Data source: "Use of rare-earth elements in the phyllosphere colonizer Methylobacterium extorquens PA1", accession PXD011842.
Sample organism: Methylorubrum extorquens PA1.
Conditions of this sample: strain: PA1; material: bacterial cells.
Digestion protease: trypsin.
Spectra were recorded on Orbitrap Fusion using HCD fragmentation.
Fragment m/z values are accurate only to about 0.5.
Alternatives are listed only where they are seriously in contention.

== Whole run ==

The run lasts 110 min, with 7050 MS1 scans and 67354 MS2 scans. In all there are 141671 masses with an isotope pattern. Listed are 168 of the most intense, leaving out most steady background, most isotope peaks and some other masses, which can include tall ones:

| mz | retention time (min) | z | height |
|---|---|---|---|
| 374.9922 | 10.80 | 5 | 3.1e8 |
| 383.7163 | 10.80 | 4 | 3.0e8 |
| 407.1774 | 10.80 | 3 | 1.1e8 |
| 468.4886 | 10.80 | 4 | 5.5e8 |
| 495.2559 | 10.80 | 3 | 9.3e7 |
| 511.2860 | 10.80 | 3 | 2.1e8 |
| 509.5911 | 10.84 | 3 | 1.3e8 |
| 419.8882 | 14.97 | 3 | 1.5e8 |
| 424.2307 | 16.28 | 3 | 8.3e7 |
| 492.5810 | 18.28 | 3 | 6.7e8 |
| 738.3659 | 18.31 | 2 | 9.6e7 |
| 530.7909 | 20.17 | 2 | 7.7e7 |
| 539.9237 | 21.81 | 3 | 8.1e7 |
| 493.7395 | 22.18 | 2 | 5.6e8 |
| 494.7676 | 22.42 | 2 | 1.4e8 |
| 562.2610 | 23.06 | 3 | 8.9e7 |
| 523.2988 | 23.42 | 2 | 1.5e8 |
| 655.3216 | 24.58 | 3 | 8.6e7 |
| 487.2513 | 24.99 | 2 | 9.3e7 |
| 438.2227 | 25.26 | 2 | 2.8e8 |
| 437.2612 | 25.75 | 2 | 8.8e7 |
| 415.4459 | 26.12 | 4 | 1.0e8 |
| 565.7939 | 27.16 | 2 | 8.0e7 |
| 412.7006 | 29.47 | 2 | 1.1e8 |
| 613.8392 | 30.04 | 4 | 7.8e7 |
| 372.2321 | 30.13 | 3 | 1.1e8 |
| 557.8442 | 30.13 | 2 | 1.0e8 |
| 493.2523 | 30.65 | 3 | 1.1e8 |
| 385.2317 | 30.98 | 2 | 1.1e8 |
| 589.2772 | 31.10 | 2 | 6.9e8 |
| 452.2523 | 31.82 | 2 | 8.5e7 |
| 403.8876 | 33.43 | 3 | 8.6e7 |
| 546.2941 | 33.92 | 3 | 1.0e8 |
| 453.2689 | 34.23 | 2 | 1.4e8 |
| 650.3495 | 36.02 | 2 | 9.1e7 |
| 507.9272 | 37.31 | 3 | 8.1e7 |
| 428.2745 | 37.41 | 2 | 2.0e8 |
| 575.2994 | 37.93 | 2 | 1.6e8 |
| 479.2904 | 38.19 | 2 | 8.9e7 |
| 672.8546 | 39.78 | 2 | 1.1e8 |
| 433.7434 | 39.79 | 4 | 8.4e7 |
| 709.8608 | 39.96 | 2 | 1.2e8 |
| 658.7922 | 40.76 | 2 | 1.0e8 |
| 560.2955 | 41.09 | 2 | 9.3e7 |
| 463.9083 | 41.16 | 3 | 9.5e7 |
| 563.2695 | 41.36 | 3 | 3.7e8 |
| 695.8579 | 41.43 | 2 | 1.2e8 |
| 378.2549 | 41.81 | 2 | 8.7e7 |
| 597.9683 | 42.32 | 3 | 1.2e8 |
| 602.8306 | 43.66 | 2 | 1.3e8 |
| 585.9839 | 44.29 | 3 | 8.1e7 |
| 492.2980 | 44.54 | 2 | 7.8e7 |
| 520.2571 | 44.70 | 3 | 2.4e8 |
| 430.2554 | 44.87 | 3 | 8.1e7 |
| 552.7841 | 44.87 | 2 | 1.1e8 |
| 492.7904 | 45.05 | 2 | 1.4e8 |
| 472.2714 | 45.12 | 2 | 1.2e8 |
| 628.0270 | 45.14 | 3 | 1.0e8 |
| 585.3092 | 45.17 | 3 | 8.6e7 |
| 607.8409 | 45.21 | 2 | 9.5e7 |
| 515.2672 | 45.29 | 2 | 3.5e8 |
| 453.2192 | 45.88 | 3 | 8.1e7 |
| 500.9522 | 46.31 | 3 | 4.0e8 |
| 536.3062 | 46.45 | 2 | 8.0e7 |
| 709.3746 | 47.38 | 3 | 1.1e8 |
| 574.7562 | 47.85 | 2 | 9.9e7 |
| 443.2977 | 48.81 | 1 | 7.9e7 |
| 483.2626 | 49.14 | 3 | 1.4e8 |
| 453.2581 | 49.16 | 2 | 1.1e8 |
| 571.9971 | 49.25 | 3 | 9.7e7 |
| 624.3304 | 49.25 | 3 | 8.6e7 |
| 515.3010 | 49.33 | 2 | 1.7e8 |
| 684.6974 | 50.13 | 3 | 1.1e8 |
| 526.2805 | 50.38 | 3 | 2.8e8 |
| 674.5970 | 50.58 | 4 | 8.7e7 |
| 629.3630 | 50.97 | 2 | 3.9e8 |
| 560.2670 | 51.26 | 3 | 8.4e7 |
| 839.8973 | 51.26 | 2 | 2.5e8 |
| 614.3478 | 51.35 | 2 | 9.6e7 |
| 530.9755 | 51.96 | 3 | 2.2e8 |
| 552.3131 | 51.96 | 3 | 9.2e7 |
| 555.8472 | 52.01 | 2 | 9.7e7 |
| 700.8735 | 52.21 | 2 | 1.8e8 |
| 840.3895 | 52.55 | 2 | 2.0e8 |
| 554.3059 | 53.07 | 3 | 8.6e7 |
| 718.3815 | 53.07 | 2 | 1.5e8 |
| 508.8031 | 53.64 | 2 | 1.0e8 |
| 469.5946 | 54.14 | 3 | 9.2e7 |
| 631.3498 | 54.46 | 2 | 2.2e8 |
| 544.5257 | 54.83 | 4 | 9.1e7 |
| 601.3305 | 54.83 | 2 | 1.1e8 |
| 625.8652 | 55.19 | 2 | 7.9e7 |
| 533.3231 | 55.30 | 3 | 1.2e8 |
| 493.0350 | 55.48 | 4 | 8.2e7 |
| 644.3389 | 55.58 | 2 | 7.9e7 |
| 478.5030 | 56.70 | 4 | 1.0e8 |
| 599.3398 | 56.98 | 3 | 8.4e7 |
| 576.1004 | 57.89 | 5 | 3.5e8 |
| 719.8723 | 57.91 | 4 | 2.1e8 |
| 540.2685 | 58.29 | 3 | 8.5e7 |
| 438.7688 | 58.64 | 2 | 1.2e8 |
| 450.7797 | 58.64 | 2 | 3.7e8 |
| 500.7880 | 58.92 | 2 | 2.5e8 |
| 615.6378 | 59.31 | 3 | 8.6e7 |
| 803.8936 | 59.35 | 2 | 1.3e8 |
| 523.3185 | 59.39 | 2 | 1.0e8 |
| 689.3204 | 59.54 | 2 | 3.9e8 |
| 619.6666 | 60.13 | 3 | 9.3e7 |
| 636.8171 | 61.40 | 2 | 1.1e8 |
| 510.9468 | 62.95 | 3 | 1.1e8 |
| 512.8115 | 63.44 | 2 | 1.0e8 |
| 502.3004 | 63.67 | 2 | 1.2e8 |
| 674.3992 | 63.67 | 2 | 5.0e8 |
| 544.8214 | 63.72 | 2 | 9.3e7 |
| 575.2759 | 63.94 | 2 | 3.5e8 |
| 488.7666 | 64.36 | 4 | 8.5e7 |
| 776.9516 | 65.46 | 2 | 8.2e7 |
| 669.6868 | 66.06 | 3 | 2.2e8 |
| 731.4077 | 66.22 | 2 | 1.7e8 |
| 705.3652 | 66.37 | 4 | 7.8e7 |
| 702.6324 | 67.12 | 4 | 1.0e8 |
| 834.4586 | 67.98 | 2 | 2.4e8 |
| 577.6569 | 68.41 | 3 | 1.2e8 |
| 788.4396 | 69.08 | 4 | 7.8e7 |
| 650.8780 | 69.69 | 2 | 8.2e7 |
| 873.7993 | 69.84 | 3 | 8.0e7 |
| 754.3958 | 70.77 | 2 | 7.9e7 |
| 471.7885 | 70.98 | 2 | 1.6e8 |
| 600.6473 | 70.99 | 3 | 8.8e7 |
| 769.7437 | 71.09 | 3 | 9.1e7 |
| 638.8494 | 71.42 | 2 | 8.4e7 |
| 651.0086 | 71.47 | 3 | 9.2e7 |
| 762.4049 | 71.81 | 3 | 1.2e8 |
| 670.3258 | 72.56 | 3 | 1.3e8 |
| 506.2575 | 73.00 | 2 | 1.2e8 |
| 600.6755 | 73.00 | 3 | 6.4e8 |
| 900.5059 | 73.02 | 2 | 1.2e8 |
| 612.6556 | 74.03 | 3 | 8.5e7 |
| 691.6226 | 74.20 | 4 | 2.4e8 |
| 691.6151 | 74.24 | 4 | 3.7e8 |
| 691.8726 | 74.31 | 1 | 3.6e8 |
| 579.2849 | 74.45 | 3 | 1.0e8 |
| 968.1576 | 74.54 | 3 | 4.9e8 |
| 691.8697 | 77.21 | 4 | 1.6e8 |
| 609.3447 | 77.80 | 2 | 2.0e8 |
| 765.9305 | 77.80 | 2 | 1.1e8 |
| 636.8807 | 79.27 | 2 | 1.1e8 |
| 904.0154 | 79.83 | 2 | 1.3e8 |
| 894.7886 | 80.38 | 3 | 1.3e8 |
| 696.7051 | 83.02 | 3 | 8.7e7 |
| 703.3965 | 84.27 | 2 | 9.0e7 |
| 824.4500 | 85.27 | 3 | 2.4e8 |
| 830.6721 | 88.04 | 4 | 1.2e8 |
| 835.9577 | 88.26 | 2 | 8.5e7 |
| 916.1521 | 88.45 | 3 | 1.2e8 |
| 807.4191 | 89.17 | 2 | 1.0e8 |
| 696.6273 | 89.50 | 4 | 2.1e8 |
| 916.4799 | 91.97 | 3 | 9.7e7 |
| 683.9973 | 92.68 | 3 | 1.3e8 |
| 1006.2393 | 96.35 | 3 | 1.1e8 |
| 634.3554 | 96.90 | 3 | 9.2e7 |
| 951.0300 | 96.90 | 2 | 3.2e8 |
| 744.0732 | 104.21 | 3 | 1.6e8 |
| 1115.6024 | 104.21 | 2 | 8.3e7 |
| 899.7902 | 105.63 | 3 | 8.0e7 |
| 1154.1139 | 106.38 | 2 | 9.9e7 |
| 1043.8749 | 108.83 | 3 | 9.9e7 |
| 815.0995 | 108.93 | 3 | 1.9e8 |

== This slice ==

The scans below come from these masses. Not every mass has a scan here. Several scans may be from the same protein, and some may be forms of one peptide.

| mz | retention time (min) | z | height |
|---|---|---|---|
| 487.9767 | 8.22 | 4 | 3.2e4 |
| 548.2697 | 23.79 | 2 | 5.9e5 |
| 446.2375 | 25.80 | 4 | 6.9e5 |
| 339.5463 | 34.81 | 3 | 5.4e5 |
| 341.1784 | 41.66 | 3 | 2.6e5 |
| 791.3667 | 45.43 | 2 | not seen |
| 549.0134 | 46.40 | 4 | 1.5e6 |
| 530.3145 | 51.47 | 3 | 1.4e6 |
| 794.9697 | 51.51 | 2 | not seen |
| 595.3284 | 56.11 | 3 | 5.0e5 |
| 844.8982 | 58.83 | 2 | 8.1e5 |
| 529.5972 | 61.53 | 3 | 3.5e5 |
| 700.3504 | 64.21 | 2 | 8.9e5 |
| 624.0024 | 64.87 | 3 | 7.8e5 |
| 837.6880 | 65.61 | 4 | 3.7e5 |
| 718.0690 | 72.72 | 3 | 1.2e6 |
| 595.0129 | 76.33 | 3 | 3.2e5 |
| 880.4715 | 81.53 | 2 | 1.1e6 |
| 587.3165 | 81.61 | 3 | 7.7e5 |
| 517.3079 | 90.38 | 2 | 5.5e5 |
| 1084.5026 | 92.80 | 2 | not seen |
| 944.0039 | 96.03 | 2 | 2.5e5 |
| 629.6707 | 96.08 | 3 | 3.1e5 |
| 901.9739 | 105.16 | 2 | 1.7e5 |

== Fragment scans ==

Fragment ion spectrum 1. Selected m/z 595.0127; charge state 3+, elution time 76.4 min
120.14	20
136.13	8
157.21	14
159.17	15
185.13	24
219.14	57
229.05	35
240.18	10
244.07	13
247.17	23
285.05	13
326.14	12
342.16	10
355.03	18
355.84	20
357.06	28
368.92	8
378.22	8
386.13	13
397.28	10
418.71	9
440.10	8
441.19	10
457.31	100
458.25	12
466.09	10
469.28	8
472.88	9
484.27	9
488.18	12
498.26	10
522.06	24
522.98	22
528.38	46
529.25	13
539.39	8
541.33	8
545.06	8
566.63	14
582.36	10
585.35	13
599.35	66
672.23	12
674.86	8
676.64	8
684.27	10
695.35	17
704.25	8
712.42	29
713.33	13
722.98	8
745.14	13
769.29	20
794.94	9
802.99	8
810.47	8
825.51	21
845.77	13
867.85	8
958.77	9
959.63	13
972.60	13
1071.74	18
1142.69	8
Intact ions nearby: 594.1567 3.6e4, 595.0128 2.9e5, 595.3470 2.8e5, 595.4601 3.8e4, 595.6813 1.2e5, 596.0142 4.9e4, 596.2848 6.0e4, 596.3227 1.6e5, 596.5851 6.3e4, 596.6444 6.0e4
Possible peptides:
  VFAGNLKDLLLAAPAGGR | 0.90
Peak labels:
  120.14 imm F
  219.14 a2
  229.05 y5++ or b2-H2O
  247.17 b2
  342.16 y4-H2O
  457.31 y5
  458.25 y5 isotope
  528.38 y6
  529.25 y6 isotope
  582.36 y7-NH3 or y12-H2O++
  585.35 b6-NH3
  599.35 y7
  769.29 y16++
  825.51 y9
  1071.74 b10

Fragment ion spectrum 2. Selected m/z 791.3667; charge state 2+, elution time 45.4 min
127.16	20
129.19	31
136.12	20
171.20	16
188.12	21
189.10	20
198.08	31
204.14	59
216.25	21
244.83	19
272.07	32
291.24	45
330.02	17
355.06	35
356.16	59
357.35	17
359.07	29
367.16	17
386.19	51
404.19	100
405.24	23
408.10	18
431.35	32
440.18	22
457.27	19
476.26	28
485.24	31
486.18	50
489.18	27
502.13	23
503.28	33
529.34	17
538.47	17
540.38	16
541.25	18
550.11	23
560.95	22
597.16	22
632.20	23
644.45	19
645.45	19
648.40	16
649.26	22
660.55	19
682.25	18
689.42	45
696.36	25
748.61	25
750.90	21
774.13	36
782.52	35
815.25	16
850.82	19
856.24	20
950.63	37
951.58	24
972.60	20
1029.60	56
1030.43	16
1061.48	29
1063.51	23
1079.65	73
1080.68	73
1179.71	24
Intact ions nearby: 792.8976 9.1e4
Possible peptides:
  GMNTVETC[Carbamidomethyl]EGVLSGK | 0.98
Peak labels:
  129.19 y1-H2O
  171.20 b2-H2O
  204.14 y2
  291.24 y3
  386.19 b4-H2O
  404.19 b4 or y4
  485.24 b5-H2O
  486.18 b5-NH3
  503.28 b5 or y5
  540.38 y10++
  632.20 b6
  689.42 y7
  782.52 p-H2O++
  950.63 y9
  951.58 y9 isotope
  1061.48 b10-H2O or y10-H2O
  1079.65 y10

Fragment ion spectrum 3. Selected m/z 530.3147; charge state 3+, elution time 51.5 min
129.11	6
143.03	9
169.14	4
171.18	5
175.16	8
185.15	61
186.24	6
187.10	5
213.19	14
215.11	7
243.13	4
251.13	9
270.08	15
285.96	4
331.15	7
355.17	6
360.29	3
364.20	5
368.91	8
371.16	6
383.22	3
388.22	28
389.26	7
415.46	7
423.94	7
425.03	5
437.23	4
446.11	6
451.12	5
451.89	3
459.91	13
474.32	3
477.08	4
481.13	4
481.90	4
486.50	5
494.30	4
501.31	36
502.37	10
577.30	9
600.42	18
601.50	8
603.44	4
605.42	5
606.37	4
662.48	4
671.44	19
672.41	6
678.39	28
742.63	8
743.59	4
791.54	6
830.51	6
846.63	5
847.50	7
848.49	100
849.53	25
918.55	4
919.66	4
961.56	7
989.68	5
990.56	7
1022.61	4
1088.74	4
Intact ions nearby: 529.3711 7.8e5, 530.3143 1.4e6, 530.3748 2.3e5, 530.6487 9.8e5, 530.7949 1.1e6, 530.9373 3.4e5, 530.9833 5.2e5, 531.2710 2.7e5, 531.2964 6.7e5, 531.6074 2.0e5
Possible peptides:
  IHLLQGGQAAVIGGVR | 0.99
Peak labels:
  175.16 y1
  251.13 b2
  331.15 y3
  360.29 b7++
  364.20 b3
  388.22 y4
  389.26 y4 isotope
  459.91 b9++
  501.31 y5
  502.37 y5 isotope
  577.30 a5
  600.42 y6
  605.42 b5
  662.48 b6
  671.44 y7
  672.41 y7 isotope
  742.63 y8
  743.59 y8 isotope
  830.51 b8-NH3
  847.50 b8
  918.55 b9
  989.68 b10
  1088.74 b11

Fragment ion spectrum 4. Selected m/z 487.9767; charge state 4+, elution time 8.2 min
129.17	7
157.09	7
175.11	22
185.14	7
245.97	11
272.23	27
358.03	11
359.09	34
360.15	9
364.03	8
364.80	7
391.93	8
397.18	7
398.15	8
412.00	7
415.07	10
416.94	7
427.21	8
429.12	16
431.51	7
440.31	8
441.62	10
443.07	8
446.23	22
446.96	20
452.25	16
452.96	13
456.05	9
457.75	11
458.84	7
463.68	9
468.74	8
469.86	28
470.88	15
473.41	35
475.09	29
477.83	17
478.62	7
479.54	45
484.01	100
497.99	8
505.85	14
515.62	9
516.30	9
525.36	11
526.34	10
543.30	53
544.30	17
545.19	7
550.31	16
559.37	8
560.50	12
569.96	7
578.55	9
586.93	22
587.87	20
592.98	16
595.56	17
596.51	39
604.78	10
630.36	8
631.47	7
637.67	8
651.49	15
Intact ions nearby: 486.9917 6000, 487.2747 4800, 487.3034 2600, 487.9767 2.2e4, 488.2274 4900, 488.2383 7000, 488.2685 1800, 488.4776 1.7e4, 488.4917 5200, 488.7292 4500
Possible peptides: no confident match

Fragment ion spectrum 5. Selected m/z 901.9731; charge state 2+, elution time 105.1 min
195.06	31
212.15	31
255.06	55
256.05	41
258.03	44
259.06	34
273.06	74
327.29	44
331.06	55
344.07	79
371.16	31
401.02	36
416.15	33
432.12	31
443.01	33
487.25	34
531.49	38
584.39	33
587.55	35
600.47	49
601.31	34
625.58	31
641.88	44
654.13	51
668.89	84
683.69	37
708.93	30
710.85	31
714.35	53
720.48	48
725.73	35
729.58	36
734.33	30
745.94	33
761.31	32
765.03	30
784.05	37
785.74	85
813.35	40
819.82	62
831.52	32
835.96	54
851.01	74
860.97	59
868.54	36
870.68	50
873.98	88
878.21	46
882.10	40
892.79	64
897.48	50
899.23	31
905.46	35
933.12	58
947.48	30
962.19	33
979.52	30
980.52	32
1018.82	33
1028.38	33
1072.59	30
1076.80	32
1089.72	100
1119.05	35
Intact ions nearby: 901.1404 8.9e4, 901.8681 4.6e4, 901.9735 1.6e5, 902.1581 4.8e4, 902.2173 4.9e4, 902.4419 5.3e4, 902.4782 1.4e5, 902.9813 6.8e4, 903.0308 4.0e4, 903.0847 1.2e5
Possible peptides:
  [Carbamyl]-ASAAEQLAANLNFGAIAK | 0.35
Peak labels:
  273.06 b3
  331.06 y3
  344.07 b4
  714.35 b7
  720.48 y7
  892.79 p-H2O++
  947.48 y9
  1018.82 y10
  1089.72 y11

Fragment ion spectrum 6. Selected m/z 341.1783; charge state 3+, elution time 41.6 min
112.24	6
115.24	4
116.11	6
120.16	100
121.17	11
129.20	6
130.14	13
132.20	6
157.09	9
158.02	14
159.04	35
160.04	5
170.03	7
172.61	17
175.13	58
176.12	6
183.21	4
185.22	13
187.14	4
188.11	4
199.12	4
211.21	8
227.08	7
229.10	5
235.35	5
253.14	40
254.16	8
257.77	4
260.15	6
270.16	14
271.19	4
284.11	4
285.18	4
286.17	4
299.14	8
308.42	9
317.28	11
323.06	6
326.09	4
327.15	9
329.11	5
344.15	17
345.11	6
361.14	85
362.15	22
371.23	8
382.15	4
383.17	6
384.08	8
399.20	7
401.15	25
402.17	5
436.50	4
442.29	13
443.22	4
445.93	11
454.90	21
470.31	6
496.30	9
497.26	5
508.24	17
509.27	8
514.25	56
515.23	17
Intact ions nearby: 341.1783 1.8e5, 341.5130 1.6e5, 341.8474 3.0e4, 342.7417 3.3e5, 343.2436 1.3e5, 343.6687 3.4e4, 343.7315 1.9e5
Possible peptides:
  LREDFWR | 0.99
Peak labels:
  120.16 imm F
  157.09 y1-H2O
  158.02 y1-NH3
  159.04 imm W
  175.13 y1
  253.14 b2-NH3
  270.16 b2
  344.15 y2-NH3
  361.14 y2
  362.15 y2 isotope
  371.23 a3
  382.15 b3-NH3
  399.20 b3
  454.90 y6++
  508.24 y3
  509.27 y3 isotope
  514.25 b4
  515.23 b4 isotope

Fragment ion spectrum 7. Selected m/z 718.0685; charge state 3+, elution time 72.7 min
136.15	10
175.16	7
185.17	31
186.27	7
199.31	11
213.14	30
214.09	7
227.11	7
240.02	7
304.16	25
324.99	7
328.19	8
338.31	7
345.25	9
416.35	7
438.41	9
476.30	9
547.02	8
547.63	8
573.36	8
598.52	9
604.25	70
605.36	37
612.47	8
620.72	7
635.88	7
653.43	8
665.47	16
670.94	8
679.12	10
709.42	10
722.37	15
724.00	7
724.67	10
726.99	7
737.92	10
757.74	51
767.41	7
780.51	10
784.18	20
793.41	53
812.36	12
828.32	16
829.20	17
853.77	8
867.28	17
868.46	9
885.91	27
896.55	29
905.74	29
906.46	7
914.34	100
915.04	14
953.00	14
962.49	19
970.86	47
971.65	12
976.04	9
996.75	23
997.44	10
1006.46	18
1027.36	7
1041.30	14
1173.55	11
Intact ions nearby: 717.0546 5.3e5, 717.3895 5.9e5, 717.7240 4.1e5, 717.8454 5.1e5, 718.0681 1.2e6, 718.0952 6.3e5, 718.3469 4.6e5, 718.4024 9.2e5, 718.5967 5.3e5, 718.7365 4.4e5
Possible peptides:
  VLIGNAAALRPLSPAAFADER | 0.99
Peak labels:
  175.16 y1
  185.17 a2
  213.14 b2
  304.16 y2
  665.47 y12++
  722.37 y13++
  757.74 y14++
  793.41 y15++
  828.32 y16++
  885.91 y17++
  914.34 y18++
  970.86 y19++
  1027.36 y20++
  1173.55 y11

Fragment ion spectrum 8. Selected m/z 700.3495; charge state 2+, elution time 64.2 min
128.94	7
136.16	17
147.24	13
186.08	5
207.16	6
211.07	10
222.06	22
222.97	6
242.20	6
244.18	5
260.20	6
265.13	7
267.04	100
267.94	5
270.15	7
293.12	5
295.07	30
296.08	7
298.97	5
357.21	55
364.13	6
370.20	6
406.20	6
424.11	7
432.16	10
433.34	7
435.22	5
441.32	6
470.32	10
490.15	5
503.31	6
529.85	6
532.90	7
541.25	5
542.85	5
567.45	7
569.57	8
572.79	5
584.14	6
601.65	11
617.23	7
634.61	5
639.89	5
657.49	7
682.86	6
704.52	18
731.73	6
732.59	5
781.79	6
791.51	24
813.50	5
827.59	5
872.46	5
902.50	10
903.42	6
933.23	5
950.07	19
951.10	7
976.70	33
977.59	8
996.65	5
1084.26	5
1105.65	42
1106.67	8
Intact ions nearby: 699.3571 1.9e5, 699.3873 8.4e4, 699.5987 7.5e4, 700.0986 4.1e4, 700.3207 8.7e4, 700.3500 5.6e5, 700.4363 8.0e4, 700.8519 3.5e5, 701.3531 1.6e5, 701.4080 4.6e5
Possible peptides:
  MYEGQSSFLPLK | 0.99
Peak labels:
  136.16 imm Y
  147.24 y1
  242.20 y2-H2O
  260.20 y2
  267.04 a2
  295.07 b2
  357.21 y3
  406.20 b3-H2O
  424.11 b3
  470.32 y4
  704.52 y6
  791.51 y7
  902.50 y8-NH3 or a8
  976.70 y9
  977.59 y9 isotope
  1105.65 y10
  1106.67 y10 isotope

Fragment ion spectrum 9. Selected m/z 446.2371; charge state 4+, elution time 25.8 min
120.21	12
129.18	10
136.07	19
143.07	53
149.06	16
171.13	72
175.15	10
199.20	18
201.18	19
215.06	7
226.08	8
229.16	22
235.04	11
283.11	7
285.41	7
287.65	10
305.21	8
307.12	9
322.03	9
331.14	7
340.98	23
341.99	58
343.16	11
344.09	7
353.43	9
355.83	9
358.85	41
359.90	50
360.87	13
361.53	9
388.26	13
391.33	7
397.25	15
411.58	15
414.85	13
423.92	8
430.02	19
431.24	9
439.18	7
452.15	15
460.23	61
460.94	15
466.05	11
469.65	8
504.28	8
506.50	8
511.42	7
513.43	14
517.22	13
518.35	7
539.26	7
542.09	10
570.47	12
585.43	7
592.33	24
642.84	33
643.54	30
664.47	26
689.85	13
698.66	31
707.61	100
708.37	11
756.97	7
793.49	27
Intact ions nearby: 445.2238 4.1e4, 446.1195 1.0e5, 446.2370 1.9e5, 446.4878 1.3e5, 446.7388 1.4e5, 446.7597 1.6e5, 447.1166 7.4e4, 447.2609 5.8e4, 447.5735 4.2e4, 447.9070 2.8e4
Possible peptides:
  VVAVETTYPHEPQRR | 0.99
Peak labels:
  136.07 imm Y
  171.13 a2
  175.15 y1
  199.20 b2
  331.14 y2
  341.99 b7-H2O++
  460.23 y7++
  539.26 y4-NH3
  542.09 y8++
  592.33 y9++
  642.84 y10++
  707.61 y11++
  756.97 y12++

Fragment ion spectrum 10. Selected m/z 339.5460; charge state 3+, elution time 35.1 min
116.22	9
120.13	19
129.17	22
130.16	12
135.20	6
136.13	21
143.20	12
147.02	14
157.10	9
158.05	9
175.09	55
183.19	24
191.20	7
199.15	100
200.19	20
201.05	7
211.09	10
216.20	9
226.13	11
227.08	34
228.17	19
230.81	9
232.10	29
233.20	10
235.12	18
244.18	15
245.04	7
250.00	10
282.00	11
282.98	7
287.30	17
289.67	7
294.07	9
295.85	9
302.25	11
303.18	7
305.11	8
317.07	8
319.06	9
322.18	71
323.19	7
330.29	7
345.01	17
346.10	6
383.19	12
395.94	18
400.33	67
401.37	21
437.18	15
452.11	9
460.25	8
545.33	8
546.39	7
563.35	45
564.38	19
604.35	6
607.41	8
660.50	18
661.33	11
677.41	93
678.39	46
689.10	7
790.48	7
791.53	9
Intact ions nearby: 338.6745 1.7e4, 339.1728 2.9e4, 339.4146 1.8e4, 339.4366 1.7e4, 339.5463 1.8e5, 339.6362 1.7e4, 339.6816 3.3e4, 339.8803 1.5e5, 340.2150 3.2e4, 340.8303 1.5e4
Possible peptides:
  LLINYPKR | 0.99
Peak labels:
  136.13 imm Y
  157.10 y1-H2O
  175.09 y1
  199.15 a2
  322.18 b3-H2O
  395.94 y6++
  400.33 y3
  401.37 y3 isotope
  563.35 y4
  564.38 y4 isotope
  677.41 y5
  678.39 y5 isotope
  790.48 y6

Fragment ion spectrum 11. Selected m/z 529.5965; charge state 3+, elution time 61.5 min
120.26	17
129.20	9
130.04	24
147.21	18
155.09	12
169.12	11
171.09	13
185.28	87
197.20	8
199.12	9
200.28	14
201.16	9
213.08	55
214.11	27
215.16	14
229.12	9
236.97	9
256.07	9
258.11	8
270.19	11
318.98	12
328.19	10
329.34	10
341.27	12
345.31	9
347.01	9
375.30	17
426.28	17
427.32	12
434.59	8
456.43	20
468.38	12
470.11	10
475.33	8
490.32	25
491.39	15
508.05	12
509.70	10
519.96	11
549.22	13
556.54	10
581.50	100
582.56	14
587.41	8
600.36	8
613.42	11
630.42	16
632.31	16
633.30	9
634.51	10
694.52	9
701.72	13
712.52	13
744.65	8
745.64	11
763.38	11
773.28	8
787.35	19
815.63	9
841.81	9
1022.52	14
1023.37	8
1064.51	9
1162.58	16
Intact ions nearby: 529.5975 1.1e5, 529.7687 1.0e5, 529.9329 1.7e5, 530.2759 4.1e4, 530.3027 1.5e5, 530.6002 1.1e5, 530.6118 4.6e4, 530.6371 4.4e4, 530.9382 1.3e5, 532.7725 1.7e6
Possible peptides: no peptide assigned

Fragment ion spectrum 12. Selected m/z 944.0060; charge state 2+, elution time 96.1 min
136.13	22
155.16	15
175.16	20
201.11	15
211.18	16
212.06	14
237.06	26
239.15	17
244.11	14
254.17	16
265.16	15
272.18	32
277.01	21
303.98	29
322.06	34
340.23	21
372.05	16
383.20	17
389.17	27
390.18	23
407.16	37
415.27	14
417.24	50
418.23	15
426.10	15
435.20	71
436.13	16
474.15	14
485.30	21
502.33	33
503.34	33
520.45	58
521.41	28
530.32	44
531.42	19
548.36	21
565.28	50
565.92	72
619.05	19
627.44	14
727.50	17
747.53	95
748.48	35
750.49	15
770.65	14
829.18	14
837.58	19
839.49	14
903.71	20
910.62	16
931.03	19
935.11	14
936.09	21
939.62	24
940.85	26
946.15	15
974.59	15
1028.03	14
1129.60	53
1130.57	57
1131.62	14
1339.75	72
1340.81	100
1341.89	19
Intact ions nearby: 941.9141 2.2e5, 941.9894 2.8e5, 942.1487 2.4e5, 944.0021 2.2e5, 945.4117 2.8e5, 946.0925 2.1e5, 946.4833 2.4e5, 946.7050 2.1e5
Possible peptides:
  LGTYIPIPGIDPEQFAR | 0.90
Peak labels:
  136.13 imm Y
  175.16 y1
  244.11 a3
  254.17 b3-H2O
  272.18 b3
  417.24 b4-H2O
  418.23 b4-H2O isotope
  435.20 b4
  436.13 b4 isotope
  530.32 b5-H2O
  531.42 b5-H2O isotope
  548.36 b5
  565.28 y10++
  627.44 b6-H2O
  747.53 y6
  748.48 y6 isotope
  837.58 b8-H2O
  935.11 p-H2O++
  1129.60 y10
  1339.75 y12

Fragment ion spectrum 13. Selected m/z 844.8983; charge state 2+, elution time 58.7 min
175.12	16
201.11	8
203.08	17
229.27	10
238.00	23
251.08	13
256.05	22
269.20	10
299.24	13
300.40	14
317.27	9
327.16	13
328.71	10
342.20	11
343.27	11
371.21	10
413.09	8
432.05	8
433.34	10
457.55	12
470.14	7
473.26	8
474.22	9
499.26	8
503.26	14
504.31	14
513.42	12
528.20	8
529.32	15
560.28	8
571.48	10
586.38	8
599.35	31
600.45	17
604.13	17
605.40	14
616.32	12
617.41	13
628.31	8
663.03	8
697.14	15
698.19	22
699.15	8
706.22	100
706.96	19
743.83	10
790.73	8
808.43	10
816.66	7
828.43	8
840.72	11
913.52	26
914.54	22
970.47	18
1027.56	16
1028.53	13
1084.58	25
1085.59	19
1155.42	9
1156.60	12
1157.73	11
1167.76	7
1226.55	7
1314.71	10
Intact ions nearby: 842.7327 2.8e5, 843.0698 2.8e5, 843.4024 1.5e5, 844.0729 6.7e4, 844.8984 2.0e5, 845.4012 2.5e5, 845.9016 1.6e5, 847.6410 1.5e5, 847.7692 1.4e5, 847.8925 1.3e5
Possible peptides:
  FMPSAAGGGPPDMNAIR | 0.99
Peak labels:
  175.12 y1
  251.08 a2
  457.55 y8++
  473.26 y4
  586.38 y5-H2O
  605.40 b6
  706.22 y15++
  913.52 y8
  970.47 b11 or y9
  1027.56 y10
  1028.53 y10 isotope
  1084.58 y11
  1226.55 y13

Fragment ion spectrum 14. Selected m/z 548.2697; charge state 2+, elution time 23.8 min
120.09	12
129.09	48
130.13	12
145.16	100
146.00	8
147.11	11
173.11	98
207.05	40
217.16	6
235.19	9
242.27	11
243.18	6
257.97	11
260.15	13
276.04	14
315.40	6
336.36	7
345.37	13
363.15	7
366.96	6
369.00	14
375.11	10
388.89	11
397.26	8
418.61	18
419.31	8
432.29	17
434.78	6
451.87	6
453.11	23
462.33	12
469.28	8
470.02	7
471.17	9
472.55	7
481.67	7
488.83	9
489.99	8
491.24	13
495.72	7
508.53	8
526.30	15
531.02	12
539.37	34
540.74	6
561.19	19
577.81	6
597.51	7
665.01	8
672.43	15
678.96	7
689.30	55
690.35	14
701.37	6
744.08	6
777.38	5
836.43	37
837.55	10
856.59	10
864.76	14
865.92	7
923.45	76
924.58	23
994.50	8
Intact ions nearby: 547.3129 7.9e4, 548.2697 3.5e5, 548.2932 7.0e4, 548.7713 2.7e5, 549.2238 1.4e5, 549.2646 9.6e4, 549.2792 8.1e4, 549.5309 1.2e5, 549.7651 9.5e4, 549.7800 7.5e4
Possible peptides:
  TASFQEGVEK | 0.99
Peak labels:
  120.09 imm F
  129.09 y1-H2O
  145.16 a2
  147.11 y1
  173.11 b2
  260.15 b3
  276.04 y2
  345.37 y6++
  375.11 y3
  432.29 y4
  462.33 y8++
  539.37 p-H2O++
  561.19 y5
  689.30 y6
  690.35 y6 isotope
  836.43 y7
  837.55 y7 isotope
  923.45 y8
  924.58 y8 isotope
  994.50 y9

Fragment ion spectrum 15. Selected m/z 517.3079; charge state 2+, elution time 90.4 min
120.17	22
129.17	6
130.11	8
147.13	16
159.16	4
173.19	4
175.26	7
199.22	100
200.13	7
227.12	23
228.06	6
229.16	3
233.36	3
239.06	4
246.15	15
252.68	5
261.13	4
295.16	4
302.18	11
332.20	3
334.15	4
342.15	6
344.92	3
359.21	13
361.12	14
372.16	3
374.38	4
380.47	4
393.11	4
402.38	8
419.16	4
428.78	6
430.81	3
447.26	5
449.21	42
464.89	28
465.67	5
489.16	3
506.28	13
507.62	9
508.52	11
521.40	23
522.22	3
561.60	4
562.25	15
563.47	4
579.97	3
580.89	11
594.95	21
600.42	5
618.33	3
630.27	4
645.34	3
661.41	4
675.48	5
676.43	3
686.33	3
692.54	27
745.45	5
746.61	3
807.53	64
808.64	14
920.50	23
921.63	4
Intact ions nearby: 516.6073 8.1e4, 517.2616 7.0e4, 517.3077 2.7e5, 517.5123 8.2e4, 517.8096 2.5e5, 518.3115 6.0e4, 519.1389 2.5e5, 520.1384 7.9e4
Possible peptides:
  LLDWFLVK | 0.99
Peak labels:
  120.17 imm F
  129.17 y1-H2O
  130.11 y1-NH3
  147.13 y1
  159.16 imm W
  199.22 a2
  227.12 b2
  246.15 y2
  342.15 b3
  359.21 y3
  506.28 y4
  508.52 p-H2O++
  692.54 y5
  807.53 y6
  808.64 y6 isotope
  920.50 y7
  921.63 y7 isotope

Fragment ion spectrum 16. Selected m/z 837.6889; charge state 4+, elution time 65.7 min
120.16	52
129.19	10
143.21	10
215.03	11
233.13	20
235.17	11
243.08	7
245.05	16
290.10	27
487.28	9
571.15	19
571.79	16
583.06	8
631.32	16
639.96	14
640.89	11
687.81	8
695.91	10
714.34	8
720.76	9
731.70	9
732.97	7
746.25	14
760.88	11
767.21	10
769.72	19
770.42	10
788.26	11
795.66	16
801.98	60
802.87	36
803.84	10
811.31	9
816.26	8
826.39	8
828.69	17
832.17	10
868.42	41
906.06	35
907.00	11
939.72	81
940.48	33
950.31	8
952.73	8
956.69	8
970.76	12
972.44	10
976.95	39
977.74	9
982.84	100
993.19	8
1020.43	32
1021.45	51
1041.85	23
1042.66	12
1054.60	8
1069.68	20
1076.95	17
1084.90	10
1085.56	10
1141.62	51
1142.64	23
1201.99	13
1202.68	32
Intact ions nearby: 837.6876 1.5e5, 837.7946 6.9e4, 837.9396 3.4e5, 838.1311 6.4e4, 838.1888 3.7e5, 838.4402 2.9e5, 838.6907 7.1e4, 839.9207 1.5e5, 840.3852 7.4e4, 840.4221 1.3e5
Possible peptides:
  AAFLETLAQPHQGPTVAVTHHPPSPLAADAFR | 0.90
Peak labels:
  120.16 imm F
  143.21 b2
  290.10 b3
  639.96 y12++
  731.70 b14++
  746.25 b7 or y7-NH3
  769.72 y22+++
  801.98 y23+++
  868.42 y25+++
  906.06 y26+++
  939.72 y27+++
  982.84 y28+++
  1020.43 y29+++
  1021.45 y20++
  1085.56 y21++
  1141.62 y11
  1142.64 y11 isotope
  1201.99 y23++

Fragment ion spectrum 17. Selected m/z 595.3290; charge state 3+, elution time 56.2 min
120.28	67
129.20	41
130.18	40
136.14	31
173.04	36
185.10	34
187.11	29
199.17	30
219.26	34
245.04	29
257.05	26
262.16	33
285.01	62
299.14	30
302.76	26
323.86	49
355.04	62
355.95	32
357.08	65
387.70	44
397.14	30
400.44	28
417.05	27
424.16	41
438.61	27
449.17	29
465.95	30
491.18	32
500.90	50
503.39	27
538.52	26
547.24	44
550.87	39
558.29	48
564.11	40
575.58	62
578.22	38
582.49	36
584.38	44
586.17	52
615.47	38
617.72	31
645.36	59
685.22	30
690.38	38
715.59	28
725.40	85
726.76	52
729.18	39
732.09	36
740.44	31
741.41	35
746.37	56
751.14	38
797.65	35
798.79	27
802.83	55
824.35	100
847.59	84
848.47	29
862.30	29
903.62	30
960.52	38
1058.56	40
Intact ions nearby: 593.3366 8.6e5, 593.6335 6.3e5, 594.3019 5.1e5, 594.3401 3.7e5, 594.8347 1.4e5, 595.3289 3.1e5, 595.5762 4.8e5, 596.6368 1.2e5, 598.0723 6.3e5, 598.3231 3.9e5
Possible peptides:
  HFPDVEVITTSAALKR | 0.99
Peak labels:
  257.05 a2
  285.01 b2
  299.14 b5++
  397.14 y11+++
  424.16 y8++
  500.90 y14+++
  558.29 y5
  578.22 b5-H2O
  645.36 y6
  741.41 b14++
  746.37 y7
  824.35 b7
  847.59 y8
  848.47 y8 isotope
  960.52 y9

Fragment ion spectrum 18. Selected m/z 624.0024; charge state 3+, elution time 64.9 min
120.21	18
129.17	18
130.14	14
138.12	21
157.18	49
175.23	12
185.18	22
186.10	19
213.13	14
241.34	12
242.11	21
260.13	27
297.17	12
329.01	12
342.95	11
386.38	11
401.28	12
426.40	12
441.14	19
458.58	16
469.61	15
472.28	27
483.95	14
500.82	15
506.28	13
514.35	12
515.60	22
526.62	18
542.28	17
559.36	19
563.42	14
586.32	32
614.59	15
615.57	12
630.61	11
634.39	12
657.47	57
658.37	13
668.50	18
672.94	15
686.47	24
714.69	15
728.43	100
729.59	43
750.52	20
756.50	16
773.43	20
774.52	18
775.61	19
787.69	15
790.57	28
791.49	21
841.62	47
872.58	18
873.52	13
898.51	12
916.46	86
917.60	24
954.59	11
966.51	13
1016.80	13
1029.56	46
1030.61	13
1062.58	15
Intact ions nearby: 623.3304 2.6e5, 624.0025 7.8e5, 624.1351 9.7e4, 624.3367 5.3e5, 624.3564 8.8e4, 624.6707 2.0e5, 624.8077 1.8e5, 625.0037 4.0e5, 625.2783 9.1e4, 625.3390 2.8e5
Possible peptides:
  ETDRLATEILAANPDLK | 0.99
Peak labels:
  129.17 y1-H2O
  213.13 b2-H2O
  260.13 y2
  472.28 y4
  506.28 b9-H2O++
  515.60 b9++
  542.28 y10++
  586.32 y5
  657.47 y6
  658.37 y6 isotope
  686.47 b6
  728.43 y7
  729.59 y7 isotope
  841.62 y8
  898.51 b8-H2O
  916.46 b8
  917.60 b8 isotope
  954.59 y9
  1029.56 b9
  1030.61 b9 isotope

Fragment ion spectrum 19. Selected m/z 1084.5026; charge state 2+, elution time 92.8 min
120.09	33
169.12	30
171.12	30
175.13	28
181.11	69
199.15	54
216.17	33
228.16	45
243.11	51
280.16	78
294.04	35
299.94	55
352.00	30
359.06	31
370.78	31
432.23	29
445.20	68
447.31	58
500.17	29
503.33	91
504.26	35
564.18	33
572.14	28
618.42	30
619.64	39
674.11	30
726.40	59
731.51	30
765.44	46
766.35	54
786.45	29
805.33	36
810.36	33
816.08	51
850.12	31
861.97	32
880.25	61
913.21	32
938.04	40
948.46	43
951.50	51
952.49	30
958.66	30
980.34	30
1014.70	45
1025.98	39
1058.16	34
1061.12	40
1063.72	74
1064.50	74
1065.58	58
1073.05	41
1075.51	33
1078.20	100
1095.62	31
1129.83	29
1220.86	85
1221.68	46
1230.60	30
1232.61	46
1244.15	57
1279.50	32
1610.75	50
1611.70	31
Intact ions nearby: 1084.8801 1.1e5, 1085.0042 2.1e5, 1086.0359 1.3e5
Possible peptides:
  PTVFLDC[Carbamidomethyl]DGVLADFDAGAER | 0.99
Peak labels:
  120.09 imm F
  171.12 a2
  175.13 y1
  181.11 b2-H2O
  199.15 b2
  280.16 b3-H2O
  432.23 y4
  445.20 b4
  503.33 y5
  504.26 y5 isotope
  618.42 y6
  765.44 y7
  948.46 b8
  951.50 y9
  952.49 y9 isotope
  1064.50 y10
  1065.58 y10 isotope
  1075.51 p-H2O++
  1610.75 y15
  1611.70 y15 isotope

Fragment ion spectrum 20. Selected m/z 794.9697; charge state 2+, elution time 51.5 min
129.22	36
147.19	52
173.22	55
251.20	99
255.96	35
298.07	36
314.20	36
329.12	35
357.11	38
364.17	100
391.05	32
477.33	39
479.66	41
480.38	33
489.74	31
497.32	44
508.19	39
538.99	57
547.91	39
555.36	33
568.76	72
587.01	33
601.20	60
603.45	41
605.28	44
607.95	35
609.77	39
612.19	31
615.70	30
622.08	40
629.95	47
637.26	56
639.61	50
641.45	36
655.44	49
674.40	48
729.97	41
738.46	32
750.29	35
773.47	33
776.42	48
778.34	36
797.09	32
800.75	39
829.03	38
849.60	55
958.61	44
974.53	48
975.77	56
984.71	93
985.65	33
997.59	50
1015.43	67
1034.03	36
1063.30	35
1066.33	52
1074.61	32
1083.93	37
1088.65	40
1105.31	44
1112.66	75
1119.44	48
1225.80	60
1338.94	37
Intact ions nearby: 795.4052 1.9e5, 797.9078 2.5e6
The same neutral mass as scan 3, at another charge and at about the same time. Shared peaks include scan 3's b2, b3, b5 and b11.
Possible peptides:
  IHLLQGGQAAVIGGVR | 0.99
Peak labels:
  251.20 b2
  364.17 b3
  477.33 b4
  605.28 b5
  738.46 y15++
  984.71 y11
  985.65 y11 isotope
  1088.65 b11
  1112.66 y12
  1225.80 y13
  1338.94 y14

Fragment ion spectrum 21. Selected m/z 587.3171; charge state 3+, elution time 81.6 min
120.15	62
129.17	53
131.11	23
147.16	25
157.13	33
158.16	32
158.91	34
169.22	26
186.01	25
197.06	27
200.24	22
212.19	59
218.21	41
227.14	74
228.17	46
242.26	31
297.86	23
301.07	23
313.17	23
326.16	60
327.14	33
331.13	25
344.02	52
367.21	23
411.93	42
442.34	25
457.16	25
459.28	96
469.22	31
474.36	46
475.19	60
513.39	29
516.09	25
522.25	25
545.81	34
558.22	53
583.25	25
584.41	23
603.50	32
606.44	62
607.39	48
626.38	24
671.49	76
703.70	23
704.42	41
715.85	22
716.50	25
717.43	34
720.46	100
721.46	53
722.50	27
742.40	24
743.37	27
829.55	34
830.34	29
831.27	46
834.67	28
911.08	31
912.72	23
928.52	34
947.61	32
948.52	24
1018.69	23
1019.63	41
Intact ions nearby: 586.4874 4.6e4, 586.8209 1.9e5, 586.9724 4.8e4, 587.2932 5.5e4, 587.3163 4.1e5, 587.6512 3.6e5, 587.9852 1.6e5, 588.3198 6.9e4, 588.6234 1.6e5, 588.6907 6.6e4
Possible peptides:
  ASAAEQLAANLNFGAIAK | 0.99
Peak labels:
  120.15 imm F
  129.17 y1-H2O
  131.11 a2
  147.16 y1
  200.24 y2-H2O
  218.21 y2
  301.07 b4
  313.17 y3-H2O
  331.13 y3
  442.34 y5-NH3
  459.28 y5
  474.36 y9++
  558.22 b6
  606.44 y6
  671.49 b7
  715.85 b15++
  720.46 y7
  721.46 y7 isotope
  742.40 b8
  947.61 y9
  948.52 y9 isotope
  1018.69 y10

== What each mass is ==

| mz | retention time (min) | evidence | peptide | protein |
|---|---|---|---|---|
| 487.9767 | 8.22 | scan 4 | unlabelled | - |
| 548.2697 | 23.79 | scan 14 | TASFQEGVEK | Small ribosomal subunit protein bS1 (A0A1S1P226) |
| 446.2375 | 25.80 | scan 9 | VVAVETTYPHEPQRR | Small ribosomal subunit protein bS1 (A0A1S1P226) |
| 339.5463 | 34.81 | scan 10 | LLINYPKR | secY |
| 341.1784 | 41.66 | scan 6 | LREDFWR | Small ribosomal subunit protein bS1 (A0A1S1P226) |
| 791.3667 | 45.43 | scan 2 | GMNTVETC[Carbamidomethyl]EGVLSGK | Putative molybdopterin oxidoreductase (A0A2N9APY1) |
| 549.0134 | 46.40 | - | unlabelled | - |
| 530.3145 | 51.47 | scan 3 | IHLLQGGQAAVIGGVR | Putative metallophosphoesterase (A0A2N9ANX0) |
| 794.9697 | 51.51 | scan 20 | IHLLQGGQAAVIGGVR | Putative metallophosphoesterase (A0A2N9ANX0) |
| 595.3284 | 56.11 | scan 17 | HFPDVEVITTSAALKR | 5' nucleotidase, deoxy (Pyrimidine), cytosolic type C protein (NT5C) (A0AAX3WI80) |
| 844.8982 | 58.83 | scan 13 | FMPSAAGGGPPDMNAIR | Glutathione S-transferase family protein (A0AAX3WQE4) |
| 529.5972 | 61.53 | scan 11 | unlabelled | - |
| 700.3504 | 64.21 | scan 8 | MYEGQSSFLPLK | secY |
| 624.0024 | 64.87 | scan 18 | ETDRLATEILAANPDLK | Small ribosomal subunit protein bS1 (A0A1S1P226) |
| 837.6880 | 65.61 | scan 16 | AAFLETLAQPHQGPTVAVTHHPPSPLAADAFR | Putative metallophosphoesterase (A0A2N9ANX0) |
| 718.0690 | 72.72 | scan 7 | VLIGNAAALRPLSPAAFADER | Small ribosomal subunit protein bS1 (A0A1S1P226) |
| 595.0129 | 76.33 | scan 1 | VFAGNLKDLLLAAPAGGR | Small ribosomal subunit protein bS1 (A0A1S1P226) |
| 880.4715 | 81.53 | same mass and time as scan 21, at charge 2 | ASAAEQLAANLNFGAIAK | secY |
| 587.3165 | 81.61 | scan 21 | ASAAEQLAANLNFGAIAK | secY |
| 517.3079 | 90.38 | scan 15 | LLDWFLVK | Glutathione S-transferase family protein (A0AAX3WQE4) |
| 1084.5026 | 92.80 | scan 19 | PTVFLDC[Carbamidomethyl]DGVLADFDAGAER | 5' nucleotidase, deoxy (Pyrimidine), cytosolic type C protein (NT5C) (A0AAX3WI80) |
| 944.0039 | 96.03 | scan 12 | LGTYIPIPGIDPEQFAR | secY |
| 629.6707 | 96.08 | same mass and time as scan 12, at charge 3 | LGTYIPIPGIDPEQFAR | secY |
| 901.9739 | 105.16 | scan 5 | [Carbamyl]-ASAAEQLAANLNFGAIAK (only a guess) | secY, if the peptide is right |

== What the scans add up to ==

- Scans 1, 6, 7, 9, 14 and 18: 6 peptides of Small ribosomal subunit protein bS1 (BK022_25100, A0A1S1P226, Methylorubrum extorquens). These scans cover residues 178-184, 308-325, 349-363, 393-409, 589-609 and 635-644 of its 739 residues.
- Scans 3, 16 and 20: 2 peptides of Putative metallophosphoesterase (TK0001_2258, A0A2N9ANX0, Methylorubrum extorquens). These scans cover residues 97-112 and 184-215 of its 282 residues.
- Scans 8, 10, 12 and 21: 4 peptides of Protein translocase subunit SecY (secY, A0A1S1P9L0, Methylorubrum extorquens). These scans cover residues 2-19, 39-55, 244-251 and 257-268 of its 447 residues. Scan 5 may belong here too.
- Scans 13 and 15: 2 peptides of Glutathione S-transferase family protein (KEC54_13395, A0AAX3WQE4, Methylorubrum extorquens). These scans cover residues 98-105 and 123-139 of its 230 residues.
- Scans 17 and 19: 2 peptides of 5' nucleotidase, deoxy (Pyrimidine), cytosolic type C protein (NT5C) (KEC54_00635, A0AAX3WI80, Methylorubrum extorquens). These scans cover residues 2-21 and 94-109 of its 155 residues.